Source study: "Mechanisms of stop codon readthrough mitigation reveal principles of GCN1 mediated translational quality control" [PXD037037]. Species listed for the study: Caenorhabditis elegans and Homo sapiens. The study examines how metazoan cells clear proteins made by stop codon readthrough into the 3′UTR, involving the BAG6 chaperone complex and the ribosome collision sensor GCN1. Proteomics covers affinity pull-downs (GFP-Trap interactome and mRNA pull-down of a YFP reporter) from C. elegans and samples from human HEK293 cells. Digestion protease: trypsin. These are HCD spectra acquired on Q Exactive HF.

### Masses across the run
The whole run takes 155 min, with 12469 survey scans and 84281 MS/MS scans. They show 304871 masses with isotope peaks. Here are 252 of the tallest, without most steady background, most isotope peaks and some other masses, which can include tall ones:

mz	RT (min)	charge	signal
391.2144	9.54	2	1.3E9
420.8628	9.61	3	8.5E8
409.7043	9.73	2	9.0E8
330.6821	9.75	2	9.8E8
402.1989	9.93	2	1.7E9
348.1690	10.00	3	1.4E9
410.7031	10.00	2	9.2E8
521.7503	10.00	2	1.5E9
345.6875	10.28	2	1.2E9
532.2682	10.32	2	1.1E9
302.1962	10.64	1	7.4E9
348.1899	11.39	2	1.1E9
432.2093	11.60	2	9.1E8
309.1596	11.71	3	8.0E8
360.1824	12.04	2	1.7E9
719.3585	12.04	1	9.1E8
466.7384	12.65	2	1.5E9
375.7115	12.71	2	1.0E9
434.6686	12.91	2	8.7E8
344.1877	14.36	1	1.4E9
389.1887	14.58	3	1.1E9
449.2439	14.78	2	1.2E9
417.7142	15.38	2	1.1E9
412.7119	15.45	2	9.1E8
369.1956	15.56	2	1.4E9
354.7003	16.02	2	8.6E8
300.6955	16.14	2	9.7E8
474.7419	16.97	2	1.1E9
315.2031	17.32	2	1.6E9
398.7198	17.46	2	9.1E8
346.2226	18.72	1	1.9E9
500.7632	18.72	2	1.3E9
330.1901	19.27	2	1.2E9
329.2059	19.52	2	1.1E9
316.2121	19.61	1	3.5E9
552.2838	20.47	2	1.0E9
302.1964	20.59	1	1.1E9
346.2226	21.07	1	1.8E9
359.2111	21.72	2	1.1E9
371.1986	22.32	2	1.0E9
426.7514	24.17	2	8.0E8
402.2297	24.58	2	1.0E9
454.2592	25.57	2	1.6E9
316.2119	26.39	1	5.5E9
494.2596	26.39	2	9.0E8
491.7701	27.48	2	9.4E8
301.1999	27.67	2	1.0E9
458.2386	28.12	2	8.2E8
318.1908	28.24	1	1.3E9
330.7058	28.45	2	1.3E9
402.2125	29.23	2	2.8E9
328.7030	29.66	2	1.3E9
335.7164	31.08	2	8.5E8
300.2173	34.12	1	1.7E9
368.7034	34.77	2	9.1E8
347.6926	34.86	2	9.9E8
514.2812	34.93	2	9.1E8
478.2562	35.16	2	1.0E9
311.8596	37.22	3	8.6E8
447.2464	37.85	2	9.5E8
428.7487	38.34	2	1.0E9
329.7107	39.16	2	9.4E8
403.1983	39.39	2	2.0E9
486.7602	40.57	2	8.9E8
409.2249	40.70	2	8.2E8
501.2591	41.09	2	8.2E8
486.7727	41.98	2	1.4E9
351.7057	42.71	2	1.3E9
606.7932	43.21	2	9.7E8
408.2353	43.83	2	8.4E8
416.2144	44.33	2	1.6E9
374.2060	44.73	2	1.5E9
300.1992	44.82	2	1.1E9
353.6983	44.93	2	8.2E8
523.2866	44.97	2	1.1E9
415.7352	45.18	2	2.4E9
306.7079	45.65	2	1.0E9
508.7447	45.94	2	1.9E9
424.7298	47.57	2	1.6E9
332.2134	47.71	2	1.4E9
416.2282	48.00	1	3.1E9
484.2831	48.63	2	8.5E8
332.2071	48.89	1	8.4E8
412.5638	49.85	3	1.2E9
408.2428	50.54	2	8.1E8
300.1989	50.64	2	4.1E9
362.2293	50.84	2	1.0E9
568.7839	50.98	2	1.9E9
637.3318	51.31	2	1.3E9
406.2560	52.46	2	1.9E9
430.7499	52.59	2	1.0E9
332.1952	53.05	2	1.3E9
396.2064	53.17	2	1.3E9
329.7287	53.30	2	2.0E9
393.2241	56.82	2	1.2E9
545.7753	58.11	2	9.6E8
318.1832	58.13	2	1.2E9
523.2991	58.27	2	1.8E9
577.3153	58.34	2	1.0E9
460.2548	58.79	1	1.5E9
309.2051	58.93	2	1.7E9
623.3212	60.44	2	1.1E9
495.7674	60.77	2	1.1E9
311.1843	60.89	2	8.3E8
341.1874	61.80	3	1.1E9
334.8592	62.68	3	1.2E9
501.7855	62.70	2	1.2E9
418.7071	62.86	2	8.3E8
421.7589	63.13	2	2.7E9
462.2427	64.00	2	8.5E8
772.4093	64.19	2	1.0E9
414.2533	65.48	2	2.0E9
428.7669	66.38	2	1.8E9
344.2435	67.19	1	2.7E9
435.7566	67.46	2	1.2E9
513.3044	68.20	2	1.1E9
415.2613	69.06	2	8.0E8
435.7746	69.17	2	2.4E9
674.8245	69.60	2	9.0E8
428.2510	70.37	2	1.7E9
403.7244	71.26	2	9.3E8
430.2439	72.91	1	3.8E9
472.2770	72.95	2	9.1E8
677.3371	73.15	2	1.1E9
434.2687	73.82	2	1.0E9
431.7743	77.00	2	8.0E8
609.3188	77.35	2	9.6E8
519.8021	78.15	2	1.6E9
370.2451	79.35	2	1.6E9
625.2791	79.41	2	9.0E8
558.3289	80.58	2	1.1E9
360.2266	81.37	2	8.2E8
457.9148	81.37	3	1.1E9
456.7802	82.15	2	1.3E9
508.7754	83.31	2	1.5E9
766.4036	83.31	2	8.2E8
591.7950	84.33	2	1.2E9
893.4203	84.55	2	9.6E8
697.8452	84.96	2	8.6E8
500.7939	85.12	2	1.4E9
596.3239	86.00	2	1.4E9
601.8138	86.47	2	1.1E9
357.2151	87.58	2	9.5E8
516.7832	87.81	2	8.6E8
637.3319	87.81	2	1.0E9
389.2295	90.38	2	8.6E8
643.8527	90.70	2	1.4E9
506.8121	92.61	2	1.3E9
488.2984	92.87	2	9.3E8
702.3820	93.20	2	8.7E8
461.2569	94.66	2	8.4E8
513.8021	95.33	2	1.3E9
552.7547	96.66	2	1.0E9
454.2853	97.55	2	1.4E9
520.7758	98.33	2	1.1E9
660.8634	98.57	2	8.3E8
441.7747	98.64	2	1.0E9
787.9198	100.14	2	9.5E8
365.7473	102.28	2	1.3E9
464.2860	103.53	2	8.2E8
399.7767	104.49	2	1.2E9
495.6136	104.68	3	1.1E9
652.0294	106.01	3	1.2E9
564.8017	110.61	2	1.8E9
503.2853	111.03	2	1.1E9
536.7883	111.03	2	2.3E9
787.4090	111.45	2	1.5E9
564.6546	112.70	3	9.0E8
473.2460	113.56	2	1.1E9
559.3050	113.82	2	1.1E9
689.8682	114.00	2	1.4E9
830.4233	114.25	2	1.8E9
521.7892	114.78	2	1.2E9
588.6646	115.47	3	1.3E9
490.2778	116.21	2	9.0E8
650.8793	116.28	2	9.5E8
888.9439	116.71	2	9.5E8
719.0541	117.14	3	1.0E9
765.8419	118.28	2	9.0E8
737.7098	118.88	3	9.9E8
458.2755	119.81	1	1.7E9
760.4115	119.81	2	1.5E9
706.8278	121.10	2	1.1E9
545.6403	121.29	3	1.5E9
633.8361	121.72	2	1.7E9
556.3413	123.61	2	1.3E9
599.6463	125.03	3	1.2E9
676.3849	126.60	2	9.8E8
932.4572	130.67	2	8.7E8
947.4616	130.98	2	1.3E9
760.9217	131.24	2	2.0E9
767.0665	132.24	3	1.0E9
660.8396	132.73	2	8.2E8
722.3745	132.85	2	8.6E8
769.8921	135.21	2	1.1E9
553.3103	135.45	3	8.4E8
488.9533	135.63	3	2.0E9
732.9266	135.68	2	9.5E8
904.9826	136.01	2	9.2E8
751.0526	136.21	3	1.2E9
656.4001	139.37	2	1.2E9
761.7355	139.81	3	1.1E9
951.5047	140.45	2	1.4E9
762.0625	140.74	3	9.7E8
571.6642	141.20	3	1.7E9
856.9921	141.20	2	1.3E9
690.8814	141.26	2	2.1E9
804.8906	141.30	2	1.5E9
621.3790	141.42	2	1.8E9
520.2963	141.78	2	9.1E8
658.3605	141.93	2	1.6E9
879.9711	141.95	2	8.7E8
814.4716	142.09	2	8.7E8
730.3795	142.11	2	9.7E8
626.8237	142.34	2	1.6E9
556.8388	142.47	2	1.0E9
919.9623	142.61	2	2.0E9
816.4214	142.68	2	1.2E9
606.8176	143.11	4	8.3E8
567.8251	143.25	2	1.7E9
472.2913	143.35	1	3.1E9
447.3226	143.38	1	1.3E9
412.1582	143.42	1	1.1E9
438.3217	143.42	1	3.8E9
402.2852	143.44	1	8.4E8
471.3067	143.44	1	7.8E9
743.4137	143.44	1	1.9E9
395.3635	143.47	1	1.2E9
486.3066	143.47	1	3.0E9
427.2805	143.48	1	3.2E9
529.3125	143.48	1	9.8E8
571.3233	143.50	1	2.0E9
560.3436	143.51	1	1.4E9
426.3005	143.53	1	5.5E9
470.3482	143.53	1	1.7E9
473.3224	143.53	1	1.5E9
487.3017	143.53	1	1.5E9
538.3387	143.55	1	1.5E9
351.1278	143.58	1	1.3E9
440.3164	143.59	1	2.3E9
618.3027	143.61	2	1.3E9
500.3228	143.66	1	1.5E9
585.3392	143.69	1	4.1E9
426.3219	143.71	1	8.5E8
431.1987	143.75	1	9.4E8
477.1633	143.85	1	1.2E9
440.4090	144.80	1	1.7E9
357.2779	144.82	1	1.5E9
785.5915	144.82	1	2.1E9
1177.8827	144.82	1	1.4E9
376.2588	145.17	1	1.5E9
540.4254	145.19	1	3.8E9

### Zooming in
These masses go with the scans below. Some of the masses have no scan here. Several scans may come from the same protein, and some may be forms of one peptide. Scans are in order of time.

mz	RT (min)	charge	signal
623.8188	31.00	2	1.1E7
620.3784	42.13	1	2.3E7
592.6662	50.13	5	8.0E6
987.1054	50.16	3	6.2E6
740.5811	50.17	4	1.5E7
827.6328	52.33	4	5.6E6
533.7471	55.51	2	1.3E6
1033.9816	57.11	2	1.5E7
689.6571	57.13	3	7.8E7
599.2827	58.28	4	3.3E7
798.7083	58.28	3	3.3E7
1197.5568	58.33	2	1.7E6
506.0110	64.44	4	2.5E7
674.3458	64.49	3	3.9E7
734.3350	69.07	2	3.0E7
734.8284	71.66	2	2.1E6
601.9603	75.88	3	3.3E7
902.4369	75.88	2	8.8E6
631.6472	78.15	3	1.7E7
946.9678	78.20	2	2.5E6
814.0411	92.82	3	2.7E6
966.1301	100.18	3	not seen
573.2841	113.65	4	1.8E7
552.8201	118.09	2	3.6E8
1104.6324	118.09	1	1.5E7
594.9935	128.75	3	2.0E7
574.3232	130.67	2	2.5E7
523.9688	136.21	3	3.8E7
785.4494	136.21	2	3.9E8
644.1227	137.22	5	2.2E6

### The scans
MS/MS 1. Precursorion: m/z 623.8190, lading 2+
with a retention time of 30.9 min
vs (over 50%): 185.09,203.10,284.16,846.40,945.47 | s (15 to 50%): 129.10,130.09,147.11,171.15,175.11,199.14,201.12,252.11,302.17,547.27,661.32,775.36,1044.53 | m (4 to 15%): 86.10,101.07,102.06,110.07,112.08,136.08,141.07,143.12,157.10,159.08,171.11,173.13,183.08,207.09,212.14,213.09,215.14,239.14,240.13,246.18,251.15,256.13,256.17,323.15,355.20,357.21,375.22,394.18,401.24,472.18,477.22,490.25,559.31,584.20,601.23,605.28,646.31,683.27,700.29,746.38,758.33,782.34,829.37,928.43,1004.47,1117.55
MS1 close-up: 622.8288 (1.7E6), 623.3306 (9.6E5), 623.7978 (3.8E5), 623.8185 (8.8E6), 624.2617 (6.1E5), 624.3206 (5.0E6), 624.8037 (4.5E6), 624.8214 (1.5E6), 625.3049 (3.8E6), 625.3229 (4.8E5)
Fragment ions: 102.06 is imm. E, 129.10 is y1-H2O, 130.09 is y1-NH3, 143.12 is int. VA-CO, 147.11 is y1, 171.11 is int. VA, 171.15 is int. VV-CO, 173.13 is int. TV-CO, 175.11 is a2, 185.09 is b2-H2O, 199.14 is int. VV, 201.12 is int. TV, 203.10 is b2, 246.18 is y2, 284.16 is b3-H2O, 302.17 is b3, 357.21 is y3-H2O, 375.22 is y3, 401.24 is b4, 490.25 is y4, 547.27 is y5, 661.32 is y6, 758.33 is y7-NH3, 775.36 is y7, 829.37 is y8-NH3, 846.40 is y8, 928.43 is y9-NH3, 945.47 is y9, 1044.53 is y10
Shortlist: {"TTVVANNGDEVK": 0.99}
Source protein: Uterine Lumin Expressed/locailized (ule-5, Q9XWT3)

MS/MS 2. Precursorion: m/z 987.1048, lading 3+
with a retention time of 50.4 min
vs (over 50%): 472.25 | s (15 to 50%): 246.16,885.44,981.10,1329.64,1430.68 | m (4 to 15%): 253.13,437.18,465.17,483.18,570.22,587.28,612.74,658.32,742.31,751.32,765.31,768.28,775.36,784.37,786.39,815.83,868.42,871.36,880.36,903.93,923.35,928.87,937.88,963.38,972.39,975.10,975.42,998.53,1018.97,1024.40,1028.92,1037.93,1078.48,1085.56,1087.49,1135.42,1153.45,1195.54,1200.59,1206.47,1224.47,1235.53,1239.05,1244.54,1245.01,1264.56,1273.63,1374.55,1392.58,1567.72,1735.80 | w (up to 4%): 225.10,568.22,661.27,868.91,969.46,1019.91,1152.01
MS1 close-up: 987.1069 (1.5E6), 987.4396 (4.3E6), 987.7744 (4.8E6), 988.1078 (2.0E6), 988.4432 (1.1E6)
Fragment ions: 225.10 is int. SH, 246.16 is y2, 465.17 is b4-H2O, 472.25 is y4, 483.18 is b4, 568.22 is b10-H2O^2+, 570.22 is b5, 587.28 is y5, 612.74 is b11^2+, 658.32 is y6, 661.27 is b12^2+, 765.31 is b14^2+, 768.28 is b7-H2O, 775.36 is y14-H2O^2+, 784.37 is y14^2+, 815.83 is b15^2+, 868.42 is y16^2+, 871.36 is b16-H2O^2+, 880.36 is b16^2+, 885.44 is y8, 903.93 is y17^2+, 923.35 is b8, 928.87 is b17-H2O^2+, 937.88 is b17^2+, 972.39 is b18-H2O^2+, 981.10 is p-H2O^3+, 998.53 is y9, 1018.97 is y19^2+, 1024.40 is b9, 1028.92 is b19-H2O^2+, 1037.93 is b19^2+, 1078.48 is b20-H2O^2+, 1085.56 is y10, 1087.49 is b20^2+, 1135.42 is b10-H2O, 1152.01 is y21^2+, 1153.45 is b10, 1195.54 is y22^2+, 1200.59 is y11, 1206.47 is b11-H2O, 1224.47 is b11, 1235.53 is b23-H2O^2+, 1239.05 is y23^2+, 1244.54 is b23^2+, 1329.64 is y12, 1374.55 is b13-H2O, 1392.58 is b13, 1430.68 is y13, 1567.72 is y14, 1735.80 is y16
Shortlist: {"EESHSSEHTEAPAHTEDSIVQADPEAR": 0.99}
Source protein: 32 kDa GBP (lec-2, Q20684)

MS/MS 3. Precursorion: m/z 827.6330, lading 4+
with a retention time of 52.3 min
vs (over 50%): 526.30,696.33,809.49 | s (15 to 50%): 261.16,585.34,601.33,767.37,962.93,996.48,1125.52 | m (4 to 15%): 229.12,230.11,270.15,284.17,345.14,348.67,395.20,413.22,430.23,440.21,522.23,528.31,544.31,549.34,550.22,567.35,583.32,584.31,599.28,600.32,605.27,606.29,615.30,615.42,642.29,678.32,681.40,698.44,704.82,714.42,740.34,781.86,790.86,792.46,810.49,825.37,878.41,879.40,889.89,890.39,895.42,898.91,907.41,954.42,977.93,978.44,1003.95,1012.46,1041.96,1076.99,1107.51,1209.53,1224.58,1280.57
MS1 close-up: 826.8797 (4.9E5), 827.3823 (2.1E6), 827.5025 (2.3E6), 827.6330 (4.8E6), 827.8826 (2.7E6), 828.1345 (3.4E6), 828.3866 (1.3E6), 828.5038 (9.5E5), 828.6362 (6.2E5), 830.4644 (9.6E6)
Fragment ions: 270.15 is int. PAT, 284.17 is y2, 345.14 is int. SEQ, 348.67 is y6^2+, 395.20 is y3-H2O, 413.22 is y3, 599.28 is y5, 678.32 is y6-H2O, 696.33 is y6, 767.37 is y7, 878.41 is y8-NH3, 895.42 is y8, 977.93 is b19^2+, 978.44 is b19^2+ isotope, 996.48 is y9, 1041.96 is b20^2+, 1107.51 is y10-H2O, 1125.52 is y10, 1224.58 is y11
Shortlist: {"SAPATSEDHKEDVAQATSEQVETQAPADEHK via the M+1 peak": 0.90}
Source protein: 32 kDa GBP (lec-2, Q20684)

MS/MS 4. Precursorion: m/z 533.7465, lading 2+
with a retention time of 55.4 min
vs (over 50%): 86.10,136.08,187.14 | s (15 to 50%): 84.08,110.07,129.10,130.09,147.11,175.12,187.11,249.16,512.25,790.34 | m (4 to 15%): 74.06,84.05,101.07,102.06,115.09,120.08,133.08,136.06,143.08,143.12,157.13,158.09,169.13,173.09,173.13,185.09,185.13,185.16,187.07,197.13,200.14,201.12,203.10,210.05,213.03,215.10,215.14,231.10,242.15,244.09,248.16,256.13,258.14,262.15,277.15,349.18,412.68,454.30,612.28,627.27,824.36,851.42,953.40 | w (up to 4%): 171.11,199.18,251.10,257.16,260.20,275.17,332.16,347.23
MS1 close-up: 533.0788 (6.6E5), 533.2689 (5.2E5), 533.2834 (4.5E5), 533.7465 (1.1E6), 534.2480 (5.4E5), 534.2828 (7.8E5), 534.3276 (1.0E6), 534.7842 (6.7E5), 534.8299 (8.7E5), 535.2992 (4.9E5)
Fragment ions: 86.10 is imm. L/I, 136.08 is imm. Y, 158.09 is y1-NH3, 175.12 is y1, 249.16 is a2, 251.10 is int. YS, 262.15 is y2, 277.15 is b2, 332.16 is y3-NH3, 349.18 is y3, 512.25 is y4, 627.27 is y5, 790.34 is y6, 953.40 is y7
Shortlist: {"LYYDYSSR": 0.99}
Source protein: Uterine Lumin Expressed/locailized (ule-5, Q9XWT3)

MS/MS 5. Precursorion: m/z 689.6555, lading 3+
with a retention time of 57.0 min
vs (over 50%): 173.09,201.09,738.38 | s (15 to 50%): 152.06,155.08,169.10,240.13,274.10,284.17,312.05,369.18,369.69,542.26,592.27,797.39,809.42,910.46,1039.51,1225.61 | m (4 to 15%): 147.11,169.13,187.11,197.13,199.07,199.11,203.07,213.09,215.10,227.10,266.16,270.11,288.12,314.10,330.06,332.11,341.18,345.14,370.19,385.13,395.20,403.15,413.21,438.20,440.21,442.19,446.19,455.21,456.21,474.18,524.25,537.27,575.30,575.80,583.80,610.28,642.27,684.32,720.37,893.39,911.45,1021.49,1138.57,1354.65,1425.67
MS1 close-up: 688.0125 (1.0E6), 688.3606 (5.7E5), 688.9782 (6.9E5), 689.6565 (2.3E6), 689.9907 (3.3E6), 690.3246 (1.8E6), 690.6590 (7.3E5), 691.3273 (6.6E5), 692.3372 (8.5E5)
Fragment ions: 147.11 is y1, 169.10 is int. AP, 169.13 is int. PV-CO, 173.09 is a2, 187.11 is int. SV, 197.13 is int. PV, 201.09 is b2, 203.07 is int. SD, 240.13 is int. APA, 266.16 is y2-H2O, 270.11 is b3-H2O, 274.10 is int. SDA, 284.17 is y2, 288.12 is b3, 314.10 is int. ESD-H2O, 332.11 is int. ESD, 369.18 is int. PAAE, 369.69 is y6^2+, 385.13 is b4-H2O, 395.20 is y3-H2O, 403.15 is b4, 413.21 is y3, 446.19 is a5, 455.21 is int. PVEE, 456.21 is int. PAAES, 474.18 is b5, 524.25 is y4-H2O, 542.26 is y4, 592.27 is int. PVEEH, 642.27 is b7, 720.37 is y6-H2O, 738.38 is y6, 797.39 is y15^2+, 809.42 is y7, 910.46 is y8, 1021.49 is y9-H2O, 1039.51 is y9, 1138.57 is y10, 1225.61 is y11, 1354.65 is y12, 1425.67 is y13
Shortlist: {"AESDAPAAESVETAPVEEHK": 0.99}
Source protein: 32 kDa GBP (lec-2, Q20684)

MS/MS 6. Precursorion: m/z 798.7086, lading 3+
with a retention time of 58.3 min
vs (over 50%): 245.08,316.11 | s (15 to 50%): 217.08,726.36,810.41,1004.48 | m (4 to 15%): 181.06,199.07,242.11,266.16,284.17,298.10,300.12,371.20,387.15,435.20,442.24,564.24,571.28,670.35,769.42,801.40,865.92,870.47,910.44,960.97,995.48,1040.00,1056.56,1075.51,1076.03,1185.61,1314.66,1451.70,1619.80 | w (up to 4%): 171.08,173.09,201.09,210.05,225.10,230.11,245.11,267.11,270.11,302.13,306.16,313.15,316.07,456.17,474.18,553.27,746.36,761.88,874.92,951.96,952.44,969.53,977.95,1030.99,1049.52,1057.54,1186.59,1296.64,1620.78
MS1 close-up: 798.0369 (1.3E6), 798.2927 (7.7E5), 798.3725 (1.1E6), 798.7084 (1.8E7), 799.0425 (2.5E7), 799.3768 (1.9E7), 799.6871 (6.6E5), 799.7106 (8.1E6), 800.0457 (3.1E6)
Fragment ions: 173.09 is int. TA, 201.09 is int. EA, 217.08 is a2, 225.10 is int. SH, 230.11 is int. AAS, 245.08 is b2, 266.16 is y2-H2O, 267.11 is int. HE, 284.17 is y2, 298.10 is b3-H2O, 302.13 is int. TAE, 306.16 is int. PAH, 316.11 is b3, 371.20 is y3, 387.15 is b4, 435.20 is int. EPAH, 442.24 is y4, 456.17 is b5-H2O, 474.18 is b5, 553.27 is y5-H2O, 564.24 is int. PAHEE, 571.28 is y5, 670.35 is y6, 726.36 is y13^2+, 761.88 is y14^2+, 769.42 is y7, 801.40 is y15-H2O^2+, 810.41 is y15^2+, 865.92 is y16-H2O^2+, 870.47 is y8, 874.92 is y16^2+, 910.44 is y17^2+, 951.96 is y18-H2O^2+, 952.44 is y18-NH3^2+, 960.97 is y18^2+, 969.53 is y9, 995.48 is y19-H2O^2+, 1004.48 is y19^2+, 1030.99 is y20-H2O^2+, 1040.00 is y20^2+, 1056.56 is y10, 1075.51 is y21^2+, 1185.61 is y11, 1296.64 is y12-H2O, 1314.66 is y12, 1451.70 is y13, 1619.80 is y15
Shortlist: {"DEAASTAEPAHEESVTVVEASHK": 0.99}
Source protein: 32 kDa GBP (lec-2, Q20684)

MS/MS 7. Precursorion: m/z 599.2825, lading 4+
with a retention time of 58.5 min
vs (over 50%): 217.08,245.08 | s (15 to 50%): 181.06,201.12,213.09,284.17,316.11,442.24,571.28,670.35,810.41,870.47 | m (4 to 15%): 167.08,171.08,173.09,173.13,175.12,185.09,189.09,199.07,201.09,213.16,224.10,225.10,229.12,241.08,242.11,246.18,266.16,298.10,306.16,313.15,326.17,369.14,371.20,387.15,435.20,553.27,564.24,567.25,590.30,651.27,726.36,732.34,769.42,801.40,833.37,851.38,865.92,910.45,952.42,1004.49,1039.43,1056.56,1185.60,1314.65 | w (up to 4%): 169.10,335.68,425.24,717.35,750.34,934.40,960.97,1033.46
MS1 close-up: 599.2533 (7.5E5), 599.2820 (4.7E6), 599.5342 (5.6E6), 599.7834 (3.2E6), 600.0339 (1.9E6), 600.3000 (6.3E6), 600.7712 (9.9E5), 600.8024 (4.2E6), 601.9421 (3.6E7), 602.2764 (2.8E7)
The same neutral mass as scan 6, in a different charge state and at about the same time. The peaks in common include that scan's y8, y10, y12, y13^2+, y15^2+, y17^2+, y18^2+ and y19^2+.
Fragment ions: 169.10 is int. PA, 171.08 is int. ST-H2O, 173.09 is int. TA, 173.13 is int. VT-CO, 189.09 is int. ST, 201.09 is int. EA, 201.12 is int. VT, 217.08 is a2, 225.10 is int. SH, 229.12 is int. VE, 245.08 is b2, 266.16 is y2-H2O, 284.17 is y2, 298.10 is b3-H2O, 306.16 is int. PAH, 316.11 is b3, 335.68 is y6^2+, 369.14 is b4-H2O, 371.20 is y3, 387.15 is b4, 435.20 is int. EPAH, 442.24 is y4, 553.27 is y5-H2O, 564.24 is int. PAHEE, 571.28 is y5, 651.27 is int. PAHEES, 670.35 is y6, 717.35 is y21^3+, 726.36 is y13^2+, 769.42 is y7, 801.40 is y15-H2O^2+, 810.41 is y15^2+, 865.92 is y16-H2O^2+, 870.47 is y8, 910.45 is y17^2+, 960.97 is y18^2+, 1004.49 is y19^2+, 1056.56 is y10, 1314.65 is y12
Shortlist: {"DEAASTAEPAHEESVTVVEASHK": 0.99}
Source protein: 32 kDa GBP (lec-2, Q20684)

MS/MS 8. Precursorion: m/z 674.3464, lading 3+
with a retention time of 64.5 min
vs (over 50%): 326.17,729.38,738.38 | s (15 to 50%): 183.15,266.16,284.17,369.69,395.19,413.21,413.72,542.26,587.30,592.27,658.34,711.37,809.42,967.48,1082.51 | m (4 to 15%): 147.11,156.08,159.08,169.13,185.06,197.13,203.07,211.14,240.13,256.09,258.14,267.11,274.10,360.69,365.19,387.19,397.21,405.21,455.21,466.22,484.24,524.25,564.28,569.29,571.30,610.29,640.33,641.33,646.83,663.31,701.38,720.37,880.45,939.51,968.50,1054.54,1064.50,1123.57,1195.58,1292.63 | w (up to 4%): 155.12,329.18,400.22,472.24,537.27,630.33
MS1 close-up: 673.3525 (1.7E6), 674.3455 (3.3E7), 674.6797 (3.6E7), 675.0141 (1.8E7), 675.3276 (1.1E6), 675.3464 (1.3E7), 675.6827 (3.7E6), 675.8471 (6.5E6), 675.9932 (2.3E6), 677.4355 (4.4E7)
Fragment ions: 147.11 is y1, 159.08 is int. SA, 169.13 is int. PV-CO, 183.15 is int. PL-CO, 185.06 is int. DS-H2O, 197.13 is int. PV, 203.07 is int. DS, 211.14 is int. PL, 240.13 is b2-H2O, 256.09 is int. DSA-H2O, 258.14 is b2, 266.16 is y2-H2O, 267.11 is int. EH, 274.10 is int. DSA, 284.17 is y2, 326.17 is int. PLD, 360.69 is y6-H2O^2+, 365.19 is b7^2+, 369.69 is y6^2+, 387.19 is b3, 397.21 is int. APLD, 405.21 is y7^2+, 413.72 is b8^2+, 455.21 is int. PVEE, 484.24 is y9^2+, 524.25 is y4-H2O, 542.26 is y4, 569.29 is b5-H2O, 571.30 is b11^2+, 587.30 is b5, 592.27 is int. PVEEH, 640.33 is b6-H2O, 641.33 is y5, 646.83 is y12^2+, 658.34 is b6, 701.38 is a7, 711.37 is b7-H2O, 720.37 is y6-H2O, 729.38 is b7, 738.38 is y6, 809.42 is y7, 880.45 is y8, 939.51 is b9, 967.48 is y9, 1054.54 is b10, 1064.50 is y10-H2O, 1082.51 is y10, 1123.57 is b11-H2O, 1195.58 is y11
Shortlist: {"KEETVAAPLDSAAPVEEHK": 0.99}
Source protein: 32 kDa GBP (lec-2, Q20684)

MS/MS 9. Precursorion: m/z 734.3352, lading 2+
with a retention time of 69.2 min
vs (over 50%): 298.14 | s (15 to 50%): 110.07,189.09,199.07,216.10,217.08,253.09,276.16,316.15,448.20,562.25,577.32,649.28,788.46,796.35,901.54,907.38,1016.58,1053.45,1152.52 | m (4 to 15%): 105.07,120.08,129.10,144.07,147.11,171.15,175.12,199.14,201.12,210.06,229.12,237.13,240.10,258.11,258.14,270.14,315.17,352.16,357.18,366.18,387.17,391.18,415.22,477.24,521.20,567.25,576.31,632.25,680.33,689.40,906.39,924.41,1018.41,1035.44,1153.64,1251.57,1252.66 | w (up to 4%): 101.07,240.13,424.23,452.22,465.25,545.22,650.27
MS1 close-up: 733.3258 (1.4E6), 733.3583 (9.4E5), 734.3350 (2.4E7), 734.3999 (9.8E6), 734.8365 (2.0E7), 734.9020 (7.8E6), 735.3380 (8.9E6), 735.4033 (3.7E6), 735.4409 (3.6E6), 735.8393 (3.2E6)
Fragment ions: 101.07 is imm. Q, 120.08 is imm. F, 129.10 is y1-H2O, 147.11 is y1, 171.15 is int. VV-CO, 189.09 is a2, 199.07 is b2-H2O, 199.14 is int. VV, 201.12 is int. TV, 217.08 is b2, 229.12 is int. VE, 240.10 is int. EQ-H2O, 258.11 is int. EQ, 258.14 is y2-H2O, 276.16 is y2, 298.14 is b3-H2O, 316.15 is b3, 357.18 is int. VEQ, 391.18 is y3, 415.22 is b4, 448.20 is y4, 545.22 is y5-NH3, 562.25 is y5, 632.25 is y6-NH3, 649.28 is y6, 796.35 is y7, 906.39 is y8-H2O, 907.38 is y8-NH3, 924.41 is y8, 1035.44 is y9-H2O, 1053.45 is y9, 1152.52 is y10
Shortlist: {"DTVVEQFSNGDEK": 0.99}
Source protein: 32 kDa GBP (lec-2, Q20684)
Likely co-fragmented peptide: SQVHDIVLVGGSTR (2+), giving 175.12 is y1, 216.10 is b2, 315.17 is b3, 452.22 is b4, 477.24 is y5, 567.25 is b5, 576.31 is y6, 680.33 is b6, 689.40 is y7, 788.46 is y8, 901.54 is y9, 1016.58 is y10, 1153.64 is y11

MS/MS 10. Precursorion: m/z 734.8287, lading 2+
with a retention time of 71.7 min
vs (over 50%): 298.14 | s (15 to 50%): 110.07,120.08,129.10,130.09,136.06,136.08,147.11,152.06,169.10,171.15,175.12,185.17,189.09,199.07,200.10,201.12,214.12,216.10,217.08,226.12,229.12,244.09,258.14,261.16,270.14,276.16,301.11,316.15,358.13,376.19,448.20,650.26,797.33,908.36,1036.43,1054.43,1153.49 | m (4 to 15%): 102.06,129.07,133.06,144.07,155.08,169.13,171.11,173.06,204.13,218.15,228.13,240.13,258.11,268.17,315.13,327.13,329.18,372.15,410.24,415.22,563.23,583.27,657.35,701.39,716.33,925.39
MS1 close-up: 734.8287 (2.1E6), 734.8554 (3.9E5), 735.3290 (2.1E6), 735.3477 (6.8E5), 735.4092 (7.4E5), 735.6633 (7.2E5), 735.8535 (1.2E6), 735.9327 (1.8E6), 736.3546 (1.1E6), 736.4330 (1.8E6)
Compared with scan 9, the neutral mass is about 0.99 Da heavier. Recurring here: that scan's b2, b3, b4, y1, y2 and y4. Shifted by that mass: scan 9's y5 to 563.23, y6 to 650.26, y7 to 797.33, y8 to 925.39, y9 to 1054.43.
Fragment ions: 102.06 is imm. E, 120.08 is imm. F, 129.10 is y1-H2O, 130.09 is y1-NH3, 147.11 is y1, 173.06 is int. N(deam)G, 189.09 is a2, 199.07 is b2-H2O, 201.12 is int. TV, 217.08 is b2, 229.12 is int. VE, 258.11 is int. EQ, 258.14 is y2-H2O, 276.16 is y2, 298.14 is b3-H2O, 316.15 is b3, 415.22 is b4, 448.20 is y4, 563.23 is y5, 650.26 is y6, 797.33 is y7, 908.36 is y8-NH3, 925.39 is y8, 1036.43 is y9-H2O, 1054.43 is y9
Shortlist: {"DTVVEQFSN(deam)GDEK": 0.99}
Source protein: 32 kDa GBP (lec-2, Q20684)

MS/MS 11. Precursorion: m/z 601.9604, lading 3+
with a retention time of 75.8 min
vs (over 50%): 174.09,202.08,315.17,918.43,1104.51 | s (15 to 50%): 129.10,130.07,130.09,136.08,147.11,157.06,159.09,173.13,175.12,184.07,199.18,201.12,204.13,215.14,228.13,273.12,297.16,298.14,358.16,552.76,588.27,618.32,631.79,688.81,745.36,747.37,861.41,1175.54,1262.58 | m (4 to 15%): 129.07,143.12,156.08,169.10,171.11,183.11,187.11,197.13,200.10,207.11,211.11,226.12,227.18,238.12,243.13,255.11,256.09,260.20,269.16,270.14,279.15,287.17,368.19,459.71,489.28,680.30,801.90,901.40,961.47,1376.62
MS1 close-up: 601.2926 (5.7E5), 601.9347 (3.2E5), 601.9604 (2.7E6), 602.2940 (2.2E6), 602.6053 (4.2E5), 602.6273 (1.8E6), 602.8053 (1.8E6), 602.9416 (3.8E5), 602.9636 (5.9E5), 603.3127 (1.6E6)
Fragment ions: 129.10 is y1-H2O, 130.09 is y1-NH3, 147.11 is y1, 159.09 is imm. W, 173.13 is int. SL-CO, 174.09 is a2, 183.11 is int. SL-H2O, 184.07 is b2-H2O, 187.11 is y2-NH3, 199.18 is int. LI-CO, 201.12 is int. SL, 202.08 is b2, 204.13 is y2, 227.18 is int. LI, 228.13 is int. IN, 255.11 is int. NSA-H2O, 273.12 is int. NSA, 287.17 is a3, 297.16 is b3-H2O, 298.14 is b3-NH3, 315.17 is b3, 459.71 is y8^2+, 489.28 is y4, 552.76 is y9^2+, 588.27 is y10^2+, 618.32 is y5, 631.79 is y11^2+, 680.30 is y12-NH3^2+, 688.81 is y12^2+, 745.36 is y13^2+, 801.90 is y14^2+, 861.41 is y7, 901.40 is y8-NH3, 918.43 is y8, 1104.51 is y9, 1175.54 is y10, 1262.58 is y11, 1376.62 is y12
Shortlist: {"NSLINSAWGNEEREGK": 0.99}
Source protein: 32 kDa GBP (lec-2, Q20684)

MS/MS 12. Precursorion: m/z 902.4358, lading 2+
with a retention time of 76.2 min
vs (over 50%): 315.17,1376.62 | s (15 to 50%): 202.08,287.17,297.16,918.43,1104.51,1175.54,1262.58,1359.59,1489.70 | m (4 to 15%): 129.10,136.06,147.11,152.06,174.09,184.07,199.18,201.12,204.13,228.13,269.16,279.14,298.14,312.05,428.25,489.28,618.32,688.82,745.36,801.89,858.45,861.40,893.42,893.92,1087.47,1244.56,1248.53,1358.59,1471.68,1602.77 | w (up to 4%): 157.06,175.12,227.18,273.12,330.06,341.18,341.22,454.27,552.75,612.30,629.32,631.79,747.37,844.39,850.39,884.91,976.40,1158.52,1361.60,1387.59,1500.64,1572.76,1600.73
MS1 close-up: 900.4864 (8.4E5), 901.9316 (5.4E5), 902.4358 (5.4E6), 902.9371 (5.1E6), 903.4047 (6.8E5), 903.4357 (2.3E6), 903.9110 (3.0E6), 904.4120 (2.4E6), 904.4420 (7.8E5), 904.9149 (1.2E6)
Same neutral mass as scan 11, at another charge and at about the same time. Recurring here: scan 11's y9^2+, y10, y11, y11^2+, y12, y12^2+, y13^2+ and y14^2+.
Fragment ions: 129.10 is y1-H2O, 147.11 is y1, 174.09 is a2, 184.07 is b2-H2O, 199.18 is int. LI-CO, 201.12 is int. SL, 202.08 is b2, 204.13 is y2, 227.18 is int. LI, 228.13 is int. IN, 273.12 is int. NSA, 287.17 is a3, 297.16 is b3-H2O, 298.14 is b3-NH3, 315.17 is b3, 341.22 is int. LIN, 428.25 is b4, 489.28 is y4, 552.75 is y9^2+, 612.30 is b6-NH3, 618.32 is y5, 629.32 is b6, 631.79 is y11^2+, 688.82 is y12^2+, 745.36 is y13^2+, 747.37 is y6, 801.89 is y14^2+, 844.39 is y7-NH3, 861.40 is y7, 893.42 is p-H2O^2+, 893.92 is p-NH3^2+, 918.43 is y8, 1087.47 is y9-NH3, 1104.51 is y9, 1158.52 is y10-NH3, 1175.54 is y10, 1244.56 is y11-H2O, 1262.58 is y11, 1359.59 is y12-NH3, 1376.62 is y12, 1471.68 is b13, 1489.70 is y13, 1600.73 is b14, 1602.77 is y14
Shortlist: {"NSLINSAWGNEEREGK": 0.99}
Source protein: 32 kDa GBP (lec-2, Q20684)

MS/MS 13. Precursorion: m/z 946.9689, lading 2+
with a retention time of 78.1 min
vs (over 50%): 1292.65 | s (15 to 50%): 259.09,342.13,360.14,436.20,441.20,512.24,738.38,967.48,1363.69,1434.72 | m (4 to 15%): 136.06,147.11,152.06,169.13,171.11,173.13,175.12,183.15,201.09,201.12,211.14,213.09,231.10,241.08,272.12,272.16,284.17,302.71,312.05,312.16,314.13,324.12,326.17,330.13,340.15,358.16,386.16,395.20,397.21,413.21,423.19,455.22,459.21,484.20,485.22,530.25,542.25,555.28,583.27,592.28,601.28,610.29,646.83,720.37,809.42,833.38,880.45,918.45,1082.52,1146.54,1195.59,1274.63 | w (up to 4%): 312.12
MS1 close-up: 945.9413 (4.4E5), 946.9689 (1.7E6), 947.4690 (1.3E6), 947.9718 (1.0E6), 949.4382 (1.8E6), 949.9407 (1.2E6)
Relative to scan 8, this peptide measures about 128.09 Da lighter. The peaks in common include that scan's y4, y6, y7, y8, y9, y10, y11 and y12^2+. Moved by the same mass: scan 8's b3 to 259.09 (b2 here), b5 to 459.21 (b4 here), b6 to 530.25 (b5 here), b7 to 601.28 (b6 here).
Fragment ions: 147.11 is y1, 171.11 is int. VA, 173.13 is int. TV-CO, 183.15 is int. PL-CO, 201.12 is int. TV, 211.14 is int. PL, 231.10 is a2, 241.08 is b2-H2O, 259.09 is b2, 284.17 is y2, 326.17 is int. PLD, 340.15 is int. VEE-H2O, 342.13 is b3-H2O, 358.16 is int. VEE, 360.14 is b3, 395.20 is y3-H2O, 397.21 is int. APLD, 413.21 is y3, 441.20 is b4-H2O, 455.22 is int. PVEE, 459.21 is b4, 512.24 is b5-H2O, 530.25 is b5, 542.25 is y4, 555.28 is int. PLDSAA, 583.27 is b6-H2O, 592.28 is int. PVEEH, 601.28 is b6, 646.83 is y12^2+, 720.37 is y6-H2O, 738.38 is y6, 809.42 is y7, 880.45 is y8, 967.48 is y9, 1082.52 is y10, 1195.59 is y11, 1274.63 is y12-H2O, 1292.65 is y12, 1363.69 is y13, 1434.72 is y14
Shortlist: {"EETVAAPLDSAAPVEEHK": 0.99}
Source protein: 32 kDa GBP (lec-2, Q20684)

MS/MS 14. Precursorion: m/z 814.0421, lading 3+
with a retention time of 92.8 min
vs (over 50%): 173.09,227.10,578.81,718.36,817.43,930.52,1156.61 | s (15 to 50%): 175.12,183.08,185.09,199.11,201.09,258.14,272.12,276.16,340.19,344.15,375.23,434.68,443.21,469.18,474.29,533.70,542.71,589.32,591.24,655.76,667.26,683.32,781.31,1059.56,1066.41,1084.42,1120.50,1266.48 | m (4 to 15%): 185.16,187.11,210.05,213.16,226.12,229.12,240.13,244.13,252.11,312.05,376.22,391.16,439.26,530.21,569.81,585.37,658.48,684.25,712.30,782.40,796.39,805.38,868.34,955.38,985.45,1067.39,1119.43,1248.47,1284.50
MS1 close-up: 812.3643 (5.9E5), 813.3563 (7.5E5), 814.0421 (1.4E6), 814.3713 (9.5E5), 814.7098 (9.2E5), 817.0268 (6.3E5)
Fragment ions: 173.09 is a2, 183.08 is b2-H2O, 185.09 is int. PS, 185.16 is int. IV-CO, 199.11 is int. EP-CO, 201.09 is b2, 213.16 is int. IV, 227.10 is int. EP, 229.12 is int. VE, 252.11 is int. HN, 258.14 is y2-H2O, 272.12 is int. PSS, 276.16 is y2, 340.19 is int. PEI, 344.15 is int. VED, 375.23 is y3, 439.26 is int. PEIV, 443.21 is int. VEDV, 474.29 is y4, 530.21 is int. PSSEE, 569.81 is y10-H2O^2+, 578.81 is y10^2+, 589.32 is y5, 667.26 is int. PSSEEH, 683.32 is int. PEIVED, 718.36 is y6, 817.43 is y7, 930.52 is y8, 1059.56 is y9, 1120.50 is y20^2+, 1156.61 is y10, 1266.48 is b12-H2O, 1284.50 is b12
Shortlist: {"EAPSSEEHNSSEPEIVEDVVEK": 0.90}
Source protein: 32 kDa GBP (lec-2, Q20684)

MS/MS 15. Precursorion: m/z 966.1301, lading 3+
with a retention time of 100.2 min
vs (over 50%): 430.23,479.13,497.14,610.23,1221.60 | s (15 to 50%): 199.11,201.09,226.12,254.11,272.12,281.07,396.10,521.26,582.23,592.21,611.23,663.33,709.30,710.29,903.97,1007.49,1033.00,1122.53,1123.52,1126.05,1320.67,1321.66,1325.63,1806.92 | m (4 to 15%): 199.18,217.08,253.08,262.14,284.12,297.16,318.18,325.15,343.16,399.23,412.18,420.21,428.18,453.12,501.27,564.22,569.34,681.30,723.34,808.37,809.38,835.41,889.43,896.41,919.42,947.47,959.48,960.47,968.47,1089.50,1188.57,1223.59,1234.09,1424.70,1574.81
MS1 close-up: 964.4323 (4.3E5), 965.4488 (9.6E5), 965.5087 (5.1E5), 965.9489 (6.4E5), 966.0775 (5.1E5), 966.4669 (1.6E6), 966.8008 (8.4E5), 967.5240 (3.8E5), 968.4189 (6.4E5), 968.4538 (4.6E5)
Fragment ions: 201.09 is b2, 254.11 is b3-H2O, 262.14 is y2, 272.12 is b3, 284.12 is int. PAD, 325.15 is b4-H2O, 343.16 is b4, 412.18 is b5-H2O, 430.23 is y4, 501.27 is y5, 663.33 is y13^2+, 889.43 is y9, 903.97 is y18^2+, 959.48 is y19-H2O^2+, 960.47 is y10, 968.47 is y19^2+, 1033.00 is y20^2+, 1089.50 is y11, 1126.05 is y22^2+, 1188.57 is y12, 1234.09 is b25^2+, 1325.63 is y13, 1424.70 is y14, 1806.92 is y18
Shortlist: {"EAAASSESVEEPITAVHVEATESAAPADK": 0.99}
Source protein: 32 kDa GBP (lec-2, Q20684)

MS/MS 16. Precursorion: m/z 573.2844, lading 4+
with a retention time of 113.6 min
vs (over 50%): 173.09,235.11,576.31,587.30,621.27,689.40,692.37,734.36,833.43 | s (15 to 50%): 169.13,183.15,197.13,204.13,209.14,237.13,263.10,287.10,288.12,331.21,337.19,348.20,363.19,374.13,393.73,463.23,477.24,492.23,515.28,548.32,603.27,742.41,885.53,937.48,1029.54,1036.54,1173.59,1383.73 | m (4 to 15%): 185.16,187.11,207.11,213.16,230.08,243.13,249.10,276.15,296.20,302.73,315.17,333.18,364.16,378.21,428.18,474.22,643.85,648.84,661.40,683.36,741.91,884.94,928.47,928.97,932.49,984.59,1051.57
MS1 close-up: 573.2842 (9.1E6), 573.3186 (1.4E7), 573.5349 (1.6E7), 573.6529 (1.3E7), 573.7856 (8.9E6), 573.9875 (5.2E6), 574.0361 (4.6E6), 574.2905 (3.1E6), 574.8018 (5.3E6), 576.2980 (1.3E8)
Fragment ions: 173.09 is b2, 187.11 is y2-NH3, 204.13 is y2, 287.10 is int. GND, 288.12 is b3, 315.17 is y3-H2O, 333.18 is y3, 348.20 is int. PLH, 374.13 is int. SGND, 587.30 is y10^2+, 643.85 is y11^2+, 683.36 is y12-H2O^2+, 692.37 is y12^2+, 734.36 is y6-NH3, 741.91 is y13^2+, 742.41 is y13^2+ isotope, 833.43 is y7-NH3, 884.94 is y16^2+, 928.47 is y17^2+, 928.97 is y17^2+ isotope, 937.48 is y8, 1036.54 is y9, 1173.59 is y10, 1383.73 is y12
Shortlist: {"TADFSGNDVPLHVSVRFDEGK": 0.99}
Source protein: 32 kDa GBP (lec-2, Q20684)
Likely co-fragmented peptide: LPEHVIPVVIEESEK (3+), giving 276.15 is y2, 363.19 is y3, 477.24 is b4, 492.23 is y4, 576.31 is b5, 621.27 is y5, 689.40 is b6, 885.53 is b8, 932.49 is y8, 984.59 is b9, 1029.54 is y9

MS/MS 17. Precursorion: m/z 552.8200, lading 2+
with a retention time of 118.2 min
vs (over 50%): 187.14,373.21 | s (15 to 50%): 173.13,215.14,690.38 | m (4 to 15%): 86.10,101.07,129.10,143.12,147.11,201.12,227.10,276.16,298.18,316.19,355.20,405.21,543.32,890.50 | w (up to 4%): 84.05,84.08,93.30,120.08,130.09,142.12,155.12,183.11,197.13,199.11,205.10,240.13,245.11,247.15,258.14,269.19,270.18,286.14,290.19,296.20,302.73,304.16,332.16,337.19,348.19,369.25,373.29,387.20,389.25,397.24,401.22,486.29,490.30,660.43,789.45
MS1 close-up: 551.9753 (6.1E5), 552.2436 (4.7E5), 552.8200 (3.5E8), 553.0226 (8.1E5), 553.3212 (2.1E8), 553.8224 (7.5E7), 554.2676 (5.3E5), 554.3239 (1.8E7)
Fragment ions: 84.05 is imm. E-H2O, 84.08 is imm. K-NH3, 86.10 is imm. L/I, 120.08 is imm. F, 129.10 is y1-H2O, 130.09 is y1-NH3, 147.11 is y1, 173.13 is int. TV-CO, 183.11 is int. TV-H2O, 187.14 is a2, 197.13 is b2-H2O, 199.11 is int. PE-CO, 201.12 is int. TV, 205.10 is int. FG, 215.14 is b2, 227.10 is int. PE, 247.15 is int. VF, 258.14 is y2-H2O, 276.16 is y2, 298.18 is b3-H2O, 304.16 is int. VFG, 316.19 is b3, 348.19 is int. TVF, 355.20 is y3-H2O, 373.21 is y3, 397.24 is b4-H2O, 405.21 is int. TVFG, 486.29 is y4, 543.32 is y5, 690.38 is y6, 789.45 is y7, 890.50 is y8
Shortlist: {"TLTVFGIPEK": 0.99}
Source protein: 32 kDa GBP (lec-2, Q20684)

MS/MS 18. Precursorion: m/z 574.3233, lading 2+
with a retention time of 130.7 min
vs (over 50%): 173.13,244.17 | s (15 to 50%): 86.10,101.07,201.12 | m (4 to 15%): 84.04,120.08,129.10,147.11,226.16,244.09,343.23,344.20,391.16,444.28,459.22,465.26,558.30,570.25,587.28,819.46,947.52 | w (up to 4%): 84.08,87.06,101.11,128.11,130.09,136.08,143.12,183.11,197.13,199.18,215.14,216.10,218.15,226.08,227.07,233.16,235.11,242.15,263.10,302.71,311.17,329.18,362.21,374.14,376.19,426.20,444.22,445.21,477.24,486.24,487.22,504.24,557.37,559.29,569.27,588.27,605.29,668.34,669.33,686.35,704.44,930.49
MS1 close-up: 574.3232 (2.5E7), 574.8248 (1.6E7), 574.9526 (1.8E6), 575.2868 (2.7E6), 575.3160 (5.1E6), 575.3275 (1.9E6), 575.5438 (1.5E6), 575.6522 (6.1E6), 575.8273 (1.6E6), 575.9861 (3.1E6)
Fragment ions: 84.04 is imm. Q-NH3, 84.08 is imm. K-NH3, 86.10 is imm. L/I, 101.07 is imm. Q, 101.11 is imm. K, 120.08 is imm. F, 129.10 is y1-H2O, 130.09 is y1-NH3, 147.11 is y1, 173.13 is a2, 183.11 is b2-H2O, 197.13 is int. VP, 201.12 is b2, 215.14 is int. LT, 216.10 is int. QD-CO, 226.16 is y2-H2O, 235.11 is int. DF-CO, 242.15 is int. LQ, 244.09 is int. QD, 244.17 is y2, 263.10 is int. DF, 311.17 is b3-H2O, 329.18 is b3, 343.23 is y3, 344.20 is int. FLT-H2O, 362.21 is int. FLT, 376.19 is int. DFL, 391.16 is int. QDF, 426.20 is b4-H2O, 444.28 is y4, 465.26 is y8-H2O^2+, 477.24 is int. DFLT, 504.24 is int. LQDF, 557.37 is y5, 686.35 is b6-H2O, 704.44 is y6, 819.46 is y7, 930.49 is y8-NH3, 947.52 is y8
Shortlist: {"SLQDFLTVPK": 0.99}
Source protein: GLOBIN domain-containing protein (CELE_F23D12.11, C6KRL2)

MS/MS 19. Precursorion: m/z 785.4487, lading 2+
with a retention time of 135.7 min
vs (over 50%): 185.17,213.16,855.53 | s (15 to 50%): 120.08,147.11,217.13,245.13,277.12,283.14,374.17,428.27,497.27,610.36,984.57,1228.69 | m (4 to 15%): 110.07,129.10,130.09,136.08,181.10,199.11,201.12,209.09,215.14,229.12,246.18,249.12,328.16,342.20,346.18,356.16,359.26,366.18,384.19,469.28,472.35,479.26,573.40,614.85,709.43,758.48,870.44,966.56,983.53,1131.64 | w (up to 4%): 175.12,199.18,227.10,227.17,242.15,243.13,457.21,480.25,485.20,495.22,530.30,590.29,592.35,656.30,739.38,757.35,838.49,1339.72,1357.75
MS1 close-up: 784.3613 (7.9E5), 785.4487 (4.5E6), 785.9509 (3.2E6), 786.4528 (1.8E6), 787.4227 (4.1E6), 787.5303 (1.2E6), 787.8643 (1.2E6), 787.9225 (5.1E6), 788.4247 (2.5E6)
Fragment ions: 120.08 is imm. F, 129.10 is y1-H2O, 130.09 is y1-NH3, 147.11 is y1, 185.17 is a2, 199.11 is int. EP-CO, 199.18 is int. LI-CO, 201.12 is int. VE-CO, 209.09 is int. EP-H2O, 213.16 is b2, 215.14 is int. TL, 217.13 is int. PF-CO, 227.10 is int. EP, 227.17 is int. LI, 229.12 is int. VE, 245.13 is int. PF, 246.18 is y2, 249.12 is int. FE-CO, 277.12 is int. FE, 283.14 is int. PGQ, 342.20 is b3, 356.16 is int. EPF-H2O, 359.26 is y3, 374.17 is int. EPF, 384.19 is int. PGQT, 428.27 is y8^2+, 472.35 is y4, 497.27 is int. PGQTL, 573.40 is y5, 610.36 is int. PGQTLI, 614.85 is y11^2+, 656.30 is int. PFEPGQ, 758.48 is y7, 855.53 is y8, 966.56 is y9-H2O, 984.57 is y9, 1131.64 is y10, 1228.69 is y11, 1339.72 is y12-H2O, 1357.75 is y12
Shortlist: {"LVEPFEPGQTLIVK": 0.99}
Source protein: 32 kDa GBP (lec-2, Q20684)

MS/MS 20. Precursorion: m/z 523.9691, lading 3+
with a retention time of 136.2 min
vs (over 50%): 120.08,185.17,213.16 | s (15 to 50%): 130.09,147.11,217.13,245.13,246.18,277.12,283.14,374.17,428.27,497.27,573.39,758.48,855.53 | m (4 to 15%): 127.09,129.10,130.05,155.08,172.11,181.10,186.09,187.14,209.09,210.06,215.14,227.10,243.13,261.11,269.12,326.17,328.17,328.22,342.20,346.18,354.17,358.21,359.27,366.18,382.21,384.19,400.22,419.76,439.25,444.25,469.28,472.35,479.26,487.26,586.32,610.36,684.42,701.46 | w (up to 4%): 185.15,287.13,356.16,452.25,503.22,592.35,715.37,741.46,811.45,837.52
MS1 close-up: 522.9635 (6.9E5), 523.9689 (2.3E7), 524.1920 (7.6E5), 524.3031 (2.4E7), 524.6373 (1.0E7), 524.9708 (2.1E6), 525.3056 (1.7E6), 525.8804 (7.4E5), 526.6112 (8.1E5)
The same neutral mass as scan 19, at another charge and at about the same time. Recurring here: scan 19's y1, y2, y3, y4, y5, y7, y8 and y8^2+.
Fragment ions: 120.08 is imm. F, 127.09 is int. PG-CO, 129.10 is y1-H2O, 130.09 is y1-NH3, 147.11 is y1, 155.08 is int. PG, 185.17 is a2, 186.09 is int. GQ, 187.14 is int. TL-CO, 209.09 is int. EP-H2O, 213.16 is b2, 215.14 is int. TL, 217.13 is int. PF-CO, 227.10 is int. EP, 245.13 is int. PF, 246.18 is y2, 269.12 is int. GQT-H2O, 277.12 is int. FE, 283.14 is int. PGQ, 287.13 is int. GQT, 326.17 is int. VEP, 328.22 is int. TLI, 342.20 is b3, 356.16 is int. EPF-H2O, 359.27 is y3, 374.17 is int. EPF, 384.19 is int. PGQT, 400.22 is int. GQTL, 419.76 is y8-NH3^2+, 428.27 is y8^2+, 439.25 is b4, 472.35 is y4, 497.27 is int. PGQTL, 503.22 is int. EPFE, 573.39 is y5, 586.32 is b5, 684.42 is y6-NH3, 701.46 is y6, 715.37 is b6, 741.46 is y7-NH3, 758.48 is y7, 837.52 is y8-H2O, 855.53 is y8
Shortlist: {"LVEPFEPGQTLIVK": 0.99}
Source protein: 32 kDa GBP (lec-2, Q20684)

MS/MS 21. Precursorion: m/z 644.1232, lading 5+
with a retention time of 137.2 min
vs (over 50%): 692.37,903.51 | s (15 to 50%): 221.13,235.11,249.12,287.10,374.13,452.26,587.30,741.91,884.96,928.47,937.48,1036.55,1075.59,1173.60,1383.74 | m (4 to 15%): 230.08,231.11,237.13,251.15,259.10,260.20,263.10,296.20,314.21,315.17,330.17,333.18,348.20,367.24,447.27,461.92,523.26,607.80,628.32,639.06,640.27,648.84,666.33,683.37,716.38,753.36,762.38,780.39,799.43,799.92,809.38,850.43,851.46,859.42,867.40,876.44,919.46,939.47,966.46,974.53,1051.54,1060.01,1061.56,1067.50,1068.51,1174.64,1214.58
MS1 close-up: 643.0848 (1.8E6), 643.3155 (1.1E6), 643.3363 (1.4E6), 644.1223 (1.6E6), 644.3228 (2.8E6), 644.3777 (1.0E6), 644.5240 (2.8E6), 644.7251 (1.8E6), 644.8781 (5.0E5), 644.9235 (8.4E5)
Compared with scan 16, this peptide measures about 926.47 Da heavier. Shared peaks include scan 16's y9, y10, y10^2+, y12, y12^2+, y13^2+, y16^2+ and y17^2+. Shifted by that mass: scan 16's b3 to 1214.58 (b11 here).
Fragment ions: 221.13 is a2, 230.08 is int. ND, 231.11 is b2-H2O, 235.11 is int. FS, 237.13 is int. HV, 249.12 is b2, 251.15 is int. LH, 259.10 is int. SGN, 263.10 is int. DF, 287.10 is int. GND, 315.17 is y3-H2O, 333.18 is y3, 348.20 is int. PLH, 374.13 is int. SGND, 447.27 is int. VPLH, 461.92 is y12^3+, 587.30 is y10^2+, 607.80 is b11^2+, 683.37 is y12-H2O^2+, 692.37 is y12^2+, 741.91 is y13^2+, 753.36 is b14^2+, 799.43 is y14^2+, 850.43 is y7, 876.44 is y16-NH3^2+, 884.96 is y16^2+, 919.46 is y8-H2O, 928.47 is y17^2+, 937.48 is y8, 1036.55 is y9, 1173.60 is y10, 1214.58 is b11, 1383.74 is y12
Shortlist: {"FTVNLHTNTADFSGNDVPLHVSVRFDEGK": 0.90}
Source protein: 32 kDa GBP (lec-2, Q20684)

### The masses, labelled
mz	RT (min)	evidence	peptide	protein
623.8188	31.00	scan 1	TTVVANNGDEVK	ule-5
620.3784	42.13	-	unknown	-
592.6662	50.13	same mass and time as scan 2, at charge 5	EESHSSEHTEAPAHTEDSIVQADPEAR	lec-2
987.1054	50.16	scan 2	EESHSSEHTEAPAHTEDSIVQADPEAR	lec-2
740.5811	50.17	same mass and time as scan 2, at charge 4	EESHSSEHTEAPAHTEDSIVQADPEAR	lec-2
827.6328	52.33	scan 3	SAPATSEDHKEDVAQATSEQVETQAPADEHK via the M+1 peak	lec-2
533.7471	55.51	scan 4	LYYDYSSR	ule-5
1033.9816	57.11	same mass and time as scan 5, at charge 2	AESDAPAAESVETAPVEEHK	lec-2
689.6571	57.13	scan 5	AESDAPAAESVETAPVEEHK	lec-2
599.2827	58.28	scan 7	DEAASTAEPAHEESVTVVEASHK	lec-2
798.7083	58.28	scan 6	DEAASTAEPAHEESVTVVEASHK	lec-2
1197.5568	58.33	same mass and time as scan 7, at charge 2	DEAASTAEPAHEESVTVVEASHK	lec-2
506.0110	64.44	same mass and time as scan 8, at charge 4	KEETVAAPLDSAAPVEEHK	lec-2
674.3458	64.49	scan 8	KEETVAAPLDSAAPVEEHK	lec-2
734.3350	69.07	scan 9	DTVVEQFSNGDEK	lec-2
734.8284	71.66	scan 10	DTVVEQFSN(deam)GDEK	lec-2
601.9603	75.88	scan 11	NSLINSAWGNEEREGK	lec-2
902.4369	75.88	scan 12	NSLINSAWGNEEREGK	lec-2
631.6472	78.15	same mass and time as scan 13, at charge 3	EETVAAPLDSAAPVEEHK	lec-2
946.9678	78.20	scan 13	EETVAAPLDSAAPVEEHK	lec-2
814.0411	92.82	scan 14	EAPSSEEHNSSEPEIVEDVVEK	lec-2
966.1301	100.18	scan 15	EAAASSESVEEPITAVHVEATESAAPADK	lec-2
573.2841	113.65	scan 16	TADFSGNDVPLHVSVRFDEGK	lec-2
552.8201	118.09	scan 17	TLTVFGIPEK	lec-2
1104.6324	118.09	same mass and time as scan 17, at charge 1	TLTVFGIPEK	lec-2
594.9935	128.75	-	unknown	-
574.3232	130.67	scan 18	SLQDFLTVPK	GLOBIN domain-containing protein (C6KRL2)
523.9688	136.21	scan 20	LVEPFEPGQTLIVK	lec-2
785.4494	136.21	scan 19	LVEPFEPGQTLIVK	lec-2
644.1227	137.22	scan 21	FTVNLHTNTADFSGNDVPLHVSVRFDEGK	lec-2

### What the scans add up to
- Scans 1 and 4: 2 peptides of Uterine Lumin Expressed/locailized (ule-5, Q9XWT3). These scans cover residues 49-56 and 154-165 of its 181 residues.
- Scans 2, 3, 5, 6, 7, 8, 9, 10, 11, 12, 13, 14, 15, 16, 17, 19, 20 and 21: 14 peptides of 32 kDa GBP (lec-2, Q20684). These scans cover residues 73-85, 149-194, 440-468, 511-541, 651-670, 771-793, 920-941, 982-995, 1005-1033, 1131-1140 and 1172-1187 of its 1245 residues.